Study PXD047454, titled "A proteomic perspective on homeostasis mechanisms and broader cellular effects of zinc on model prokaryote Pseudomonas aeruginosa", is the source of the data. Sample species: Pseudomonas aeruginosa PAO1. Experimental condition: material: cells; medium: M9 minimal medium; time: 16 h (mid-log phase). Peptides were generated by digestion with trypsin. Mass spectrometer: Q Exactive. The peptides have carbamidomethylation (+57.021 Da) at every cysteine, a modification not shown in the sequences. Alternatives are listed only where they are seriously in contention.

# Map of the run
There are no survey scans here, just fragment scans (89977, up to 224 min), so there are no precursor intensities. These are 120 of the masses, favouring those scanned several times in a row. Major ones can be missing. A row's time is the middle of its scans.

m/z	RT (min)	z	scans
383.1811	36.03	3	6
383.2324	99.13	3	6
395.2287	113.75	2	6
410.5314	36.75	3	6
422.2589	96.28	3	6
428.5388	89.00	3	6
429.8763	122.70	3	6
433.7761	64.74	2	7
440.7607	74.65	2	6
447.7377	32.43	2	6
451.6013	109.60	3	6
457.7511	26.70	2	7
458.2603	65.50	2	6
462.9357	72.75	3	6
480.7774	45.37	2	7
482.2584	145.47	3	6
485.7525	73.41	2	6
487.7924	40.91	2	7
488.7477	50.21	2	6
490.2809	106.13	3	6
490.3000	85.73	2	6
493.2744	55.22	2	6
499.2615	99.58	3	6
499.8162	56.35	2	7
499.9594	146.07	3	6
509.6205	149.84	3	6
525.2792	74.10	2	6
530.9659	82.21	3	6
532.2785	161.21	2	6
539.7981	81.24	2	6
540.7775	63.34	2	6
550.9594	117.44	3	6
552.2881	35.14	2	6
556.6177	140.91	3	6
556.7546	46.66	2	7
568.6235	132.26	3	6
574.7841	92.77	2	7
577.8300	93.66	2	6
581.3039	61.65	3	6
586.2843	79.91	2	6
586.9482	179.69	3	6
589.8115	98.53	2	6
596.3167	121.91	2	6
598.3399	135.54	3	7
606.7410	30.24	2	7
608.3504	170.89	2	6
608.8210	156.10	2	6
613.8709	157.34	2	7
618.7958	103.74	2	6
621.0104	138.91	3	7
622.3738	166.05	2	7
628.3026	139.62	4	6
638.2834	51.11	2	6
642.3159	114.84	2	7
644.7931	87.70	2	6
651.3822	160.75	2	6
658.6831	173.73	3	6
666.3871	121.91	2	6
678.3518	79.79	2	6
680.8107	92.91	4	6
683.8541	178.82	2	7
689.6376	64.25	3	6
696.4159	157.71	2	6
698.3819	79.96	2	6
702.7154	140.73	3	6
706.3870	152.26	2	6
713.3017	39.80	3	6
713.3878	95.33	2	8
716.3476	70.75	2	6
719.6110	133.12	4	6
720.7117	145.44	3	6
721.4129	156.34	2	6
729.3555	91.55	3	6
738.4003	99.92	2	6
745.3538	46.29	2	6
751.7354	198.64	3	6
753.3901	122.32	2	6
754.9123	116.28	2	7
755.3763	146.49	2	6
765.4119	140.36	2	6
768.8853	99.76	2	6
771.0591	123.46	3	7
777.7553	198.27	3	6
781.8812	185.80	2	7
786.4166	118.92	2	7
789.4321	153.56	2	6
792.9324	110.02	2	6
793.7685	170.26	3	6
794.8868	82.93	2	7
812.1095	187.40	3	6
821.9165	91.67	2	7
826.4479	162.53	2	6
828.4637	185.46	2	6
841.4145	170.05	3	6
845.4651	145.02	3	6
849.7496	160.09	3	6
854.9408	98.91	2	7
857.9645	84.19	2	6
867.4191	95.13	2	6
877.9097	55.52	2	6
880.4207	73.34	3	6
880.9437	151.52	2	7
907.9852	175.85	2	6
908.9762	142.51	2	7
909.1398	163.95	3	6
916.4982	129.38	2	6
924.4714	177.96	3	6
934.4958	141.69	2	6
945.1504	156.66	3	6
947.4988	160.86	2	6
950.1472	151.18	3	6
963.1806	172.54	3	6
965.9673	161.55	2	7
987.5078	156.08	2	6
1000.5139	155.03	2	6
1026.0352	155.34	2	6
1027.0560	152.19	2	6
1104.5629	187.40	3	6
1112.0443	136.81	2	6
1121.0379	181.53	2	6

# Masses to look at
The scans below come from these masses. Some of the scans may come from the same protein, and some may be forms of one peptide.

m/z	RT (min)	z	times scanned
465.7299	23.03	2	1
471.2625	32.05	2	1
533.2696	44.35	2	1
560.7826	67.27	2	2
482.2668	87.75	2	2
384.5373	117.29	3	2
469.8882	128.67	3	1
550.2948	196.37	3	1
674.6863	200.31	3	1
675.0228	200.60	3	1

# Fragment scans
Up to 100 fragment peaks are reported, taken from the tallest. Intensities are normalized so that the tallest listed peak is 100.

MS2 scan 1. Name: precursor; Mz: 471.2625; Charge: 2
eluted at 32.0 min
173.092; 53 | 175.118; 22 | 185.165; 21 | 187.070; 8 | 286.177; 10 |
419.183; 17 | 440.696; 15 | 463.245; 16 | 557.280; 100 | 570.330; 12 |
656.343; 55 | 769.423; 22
Annotated peaks: 175.118 [y1 +R], 557.280 [y5], 656.343 [y6 +V], 769.423 [y7 +L], 173.092 [b2 +TA], 286.177 [b3 +L]
Interpretation: TALVGNPNR (confidence 99%)

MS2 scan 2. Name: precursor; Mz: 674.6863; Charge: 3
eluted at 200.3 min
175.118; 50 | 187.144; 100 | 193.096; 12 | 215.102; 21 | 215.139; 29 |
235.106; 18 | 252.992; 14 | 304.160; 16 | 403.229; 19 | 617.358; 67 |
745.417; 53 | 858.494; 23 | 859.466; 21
Annotated peaks: 175.118 [y1 +R], 304.160 [y2 +E], 403.229 [y3 +V], 617.358 [y5 +TL], 745.417 [y6 +Q], 858.494 [y7 +L], 215.139 [b2 +TL], 187.144 [a2]
Interpretation: TLDFEQSLTELQTLVER (confidence 90%)

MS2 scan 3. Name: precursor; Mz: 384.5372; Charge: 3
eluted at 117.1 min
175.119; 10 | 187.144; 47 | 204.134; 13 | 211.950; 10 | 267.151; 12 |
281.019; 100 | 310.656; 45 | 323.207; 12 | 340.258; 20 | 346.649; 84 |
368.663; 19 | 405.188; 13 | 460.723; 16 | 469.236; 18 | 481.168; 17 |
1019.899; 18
Annotated peaks: no ion series assigned
Interpretation: not identified

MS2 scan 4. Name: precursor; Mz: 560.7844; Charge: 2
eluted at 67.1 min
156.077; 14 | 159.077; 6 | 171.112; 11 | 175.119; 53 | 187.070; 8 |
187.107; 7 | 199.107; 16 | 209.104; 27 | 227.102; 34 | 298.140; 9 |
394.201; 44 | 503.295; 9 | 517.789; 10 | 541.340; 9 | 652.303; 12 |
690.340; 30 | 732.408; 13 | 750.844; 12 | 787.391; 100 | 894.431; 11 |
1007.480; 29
Annotated peaks: 175.119 [y1 +R], 690.340 [y6], 787.391 [y7 +P], 394.201 [y7++], 1007.480 [y9 +GY], 171.112 [b2 +IG], 159.077 [internal-AS], 187.107 [internal-SV], 199.107 [internal-PE-CO], 227.102 [internal-PE], 298.140 [internal-PEA]
Interpretation: IGYPEASVER (confidence 99%)

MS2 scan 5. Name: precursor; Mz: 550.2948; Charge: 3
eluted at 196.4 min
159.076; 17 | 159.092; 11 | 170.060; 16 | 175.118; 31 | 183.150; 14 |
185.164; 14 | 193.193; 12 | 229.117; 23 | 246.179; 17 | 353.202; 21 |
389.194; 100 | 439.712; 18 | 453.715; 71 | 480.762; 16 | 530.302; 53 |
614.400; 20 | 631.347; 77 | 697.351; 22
Annotated peaks: no ion series assigned
Interpretation: no reliable match

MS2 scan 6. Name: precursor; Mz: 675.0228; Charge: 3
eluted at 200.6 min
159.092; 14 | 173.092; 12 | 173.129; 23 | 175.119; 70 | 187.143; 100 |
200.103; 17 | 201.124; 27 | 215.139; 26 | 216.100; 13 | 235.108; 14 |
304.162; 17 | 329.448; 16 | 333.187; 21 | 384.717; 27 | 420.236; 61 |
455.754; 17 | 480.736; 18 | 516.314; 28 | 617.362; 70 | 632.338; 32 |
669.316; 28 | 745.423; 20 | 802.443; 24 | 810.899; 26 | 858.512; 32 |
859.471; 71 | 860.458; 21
Annotated peaks: 175.119 [y1 +R], 304.162 [y2 +E], 516.314 [y4 +LV], 617.362 [y5 +T], 745.423 [y6 +Q], 858.512 [y7 +L], 215.139 [b2 +TL], 187.143 [a2], 173.129 [internal-SL-CO], 201.124 [internal-SL], 216.100 [internal-QS]
Interpretation: TLDFEQSLTELQTLVER selected as M+1 (confidence 90%)

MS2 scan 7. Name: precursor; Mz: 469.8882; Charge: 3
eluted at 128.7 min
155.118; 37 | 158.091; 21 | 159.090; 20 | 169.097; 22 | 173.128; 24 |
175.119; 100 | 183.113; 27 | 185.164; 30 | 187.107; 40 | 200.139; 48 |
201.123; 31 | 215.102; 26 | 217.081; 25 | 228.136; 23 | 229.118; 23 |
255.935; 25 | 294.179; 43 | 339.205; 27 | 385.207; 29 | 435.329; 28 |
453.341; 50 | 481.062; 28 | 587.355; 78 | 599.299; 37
Annotated peaks: no ion series assigned
Interpretation: unknown

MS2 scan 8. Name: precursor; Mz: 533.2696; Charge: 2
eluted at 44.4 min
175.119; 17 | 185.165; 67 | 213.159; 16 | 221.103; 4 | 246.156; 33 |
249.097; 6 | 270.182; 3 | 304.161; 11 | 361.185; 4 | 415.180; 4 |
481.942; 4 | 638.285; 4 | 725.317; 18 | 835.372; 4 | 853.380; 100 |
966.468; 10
Annotated peaks: 175.119 [y1 +R], 246.156 [y2 +A], 361.185 [y3 +D], 638.285 [y5 +NY], 725.317 [y6 +S], 853.380 [y8 +GA], 966.468 [y9 +I], 213.159 [b2 +VI], 270.182 [b3 +G], 835.372 [y8-H2O], 185.165 [a2]
Interpretation: VIGASNYDAR (confidence 99%)

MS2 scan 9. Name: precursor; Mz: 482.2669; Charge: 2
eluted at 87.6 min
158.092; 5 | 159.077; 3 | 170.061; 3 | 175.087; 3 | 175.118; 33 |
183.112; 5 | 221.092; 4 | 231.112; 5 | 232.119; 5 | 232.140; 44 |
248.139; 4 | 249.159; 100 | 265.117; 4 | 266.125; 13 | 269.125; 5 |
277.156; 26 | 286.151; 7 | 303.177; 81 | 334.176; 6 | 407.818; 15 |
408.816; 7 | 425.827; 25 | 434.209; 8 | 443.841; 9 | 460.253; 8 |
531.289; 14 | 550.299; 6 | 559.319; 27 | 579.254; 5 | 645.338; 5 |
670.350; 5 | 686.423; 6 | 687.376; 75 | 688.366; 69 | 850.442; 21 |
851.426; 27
Annotated peaks: 175.118 [y1 +R], 303.177 [y2 +Q], 531.289 [y4 +LD], 687.376 [y6 +GV], 850.442 [y7 +Y], 277.156 [b2 +LY], 334.176 [b3 +G], 158.092 [y1-NH3], 286.151 [y2-NH3], 670.350 [y6-NH3], 249.159 [a2], 221.092 [internal-YG]
Interpretation: LYGVLDQR (confidence 99%)
Probably co-isolated: LYEVLDGR/2 at m/z 482.76, with 232.140 [y2], 460.253 [y4], 559.319 [y5], 688.366 [y6], 851.426 [y7]

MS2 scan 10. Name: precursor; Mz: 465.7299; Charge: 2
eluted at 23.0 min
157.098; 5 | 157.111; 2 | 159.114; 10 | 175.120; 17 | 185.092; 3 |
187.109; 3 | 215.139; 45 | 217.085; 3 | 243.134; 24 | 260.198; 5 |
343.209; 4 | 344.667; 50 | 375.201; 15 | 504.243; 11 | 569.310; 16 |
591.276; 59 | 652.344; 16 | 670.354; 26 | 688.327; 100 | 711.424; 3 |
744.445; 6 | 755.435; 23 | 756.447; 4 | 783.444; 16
Annotated peaks: 175.120 [y1 +R], 375.201 [y3 +AE], 504.243 [y4 +E], 591.276 [y5 +S], 688.327 [y6 +P], 344.667 [y6++], 243.134 [b2 +IE], 157.111 [y1-H2O], 215.139 [a2], 157.098 [internal-PS-CO], 185.092 [internal-PS], 217.085 [internal-SE]
Interpretation: IEPSEAER (confidence 99%)

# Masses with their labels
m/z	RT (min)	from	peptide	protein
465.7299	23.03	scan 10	IEPSEAER	amn
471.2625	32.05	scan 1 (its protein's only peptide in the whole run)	TALVGNPNR	blc (rests on one peptide)
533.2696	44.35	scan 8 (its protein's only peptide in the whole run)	VIGASNYDAR	Probable oxidoreductase (Q9HXK2) (rests on one peptide)
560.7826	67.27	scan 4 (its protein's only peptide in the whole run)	IGYPEASVER	MoxR family ATPase (Q9HZD8) (rests on one peptide)
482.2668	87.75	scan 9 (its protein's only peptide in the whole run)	LYGVLDQR	Probable glutathione S-transferase (Q9I4U1) (rests on one peptide)
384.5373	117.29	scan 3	unlabelled	-
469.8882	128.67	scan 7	unlabelled	-
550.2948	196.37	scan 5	unlabelled	-
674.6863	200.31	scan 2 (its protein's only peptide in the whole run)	TLDFEQSLTELQTLVER	xseB (rests on one peptide)
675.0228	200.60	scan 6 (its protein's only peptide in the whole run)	TLDFEQSLTELQTLVER selected as M+1	xseB (rests on one peptide)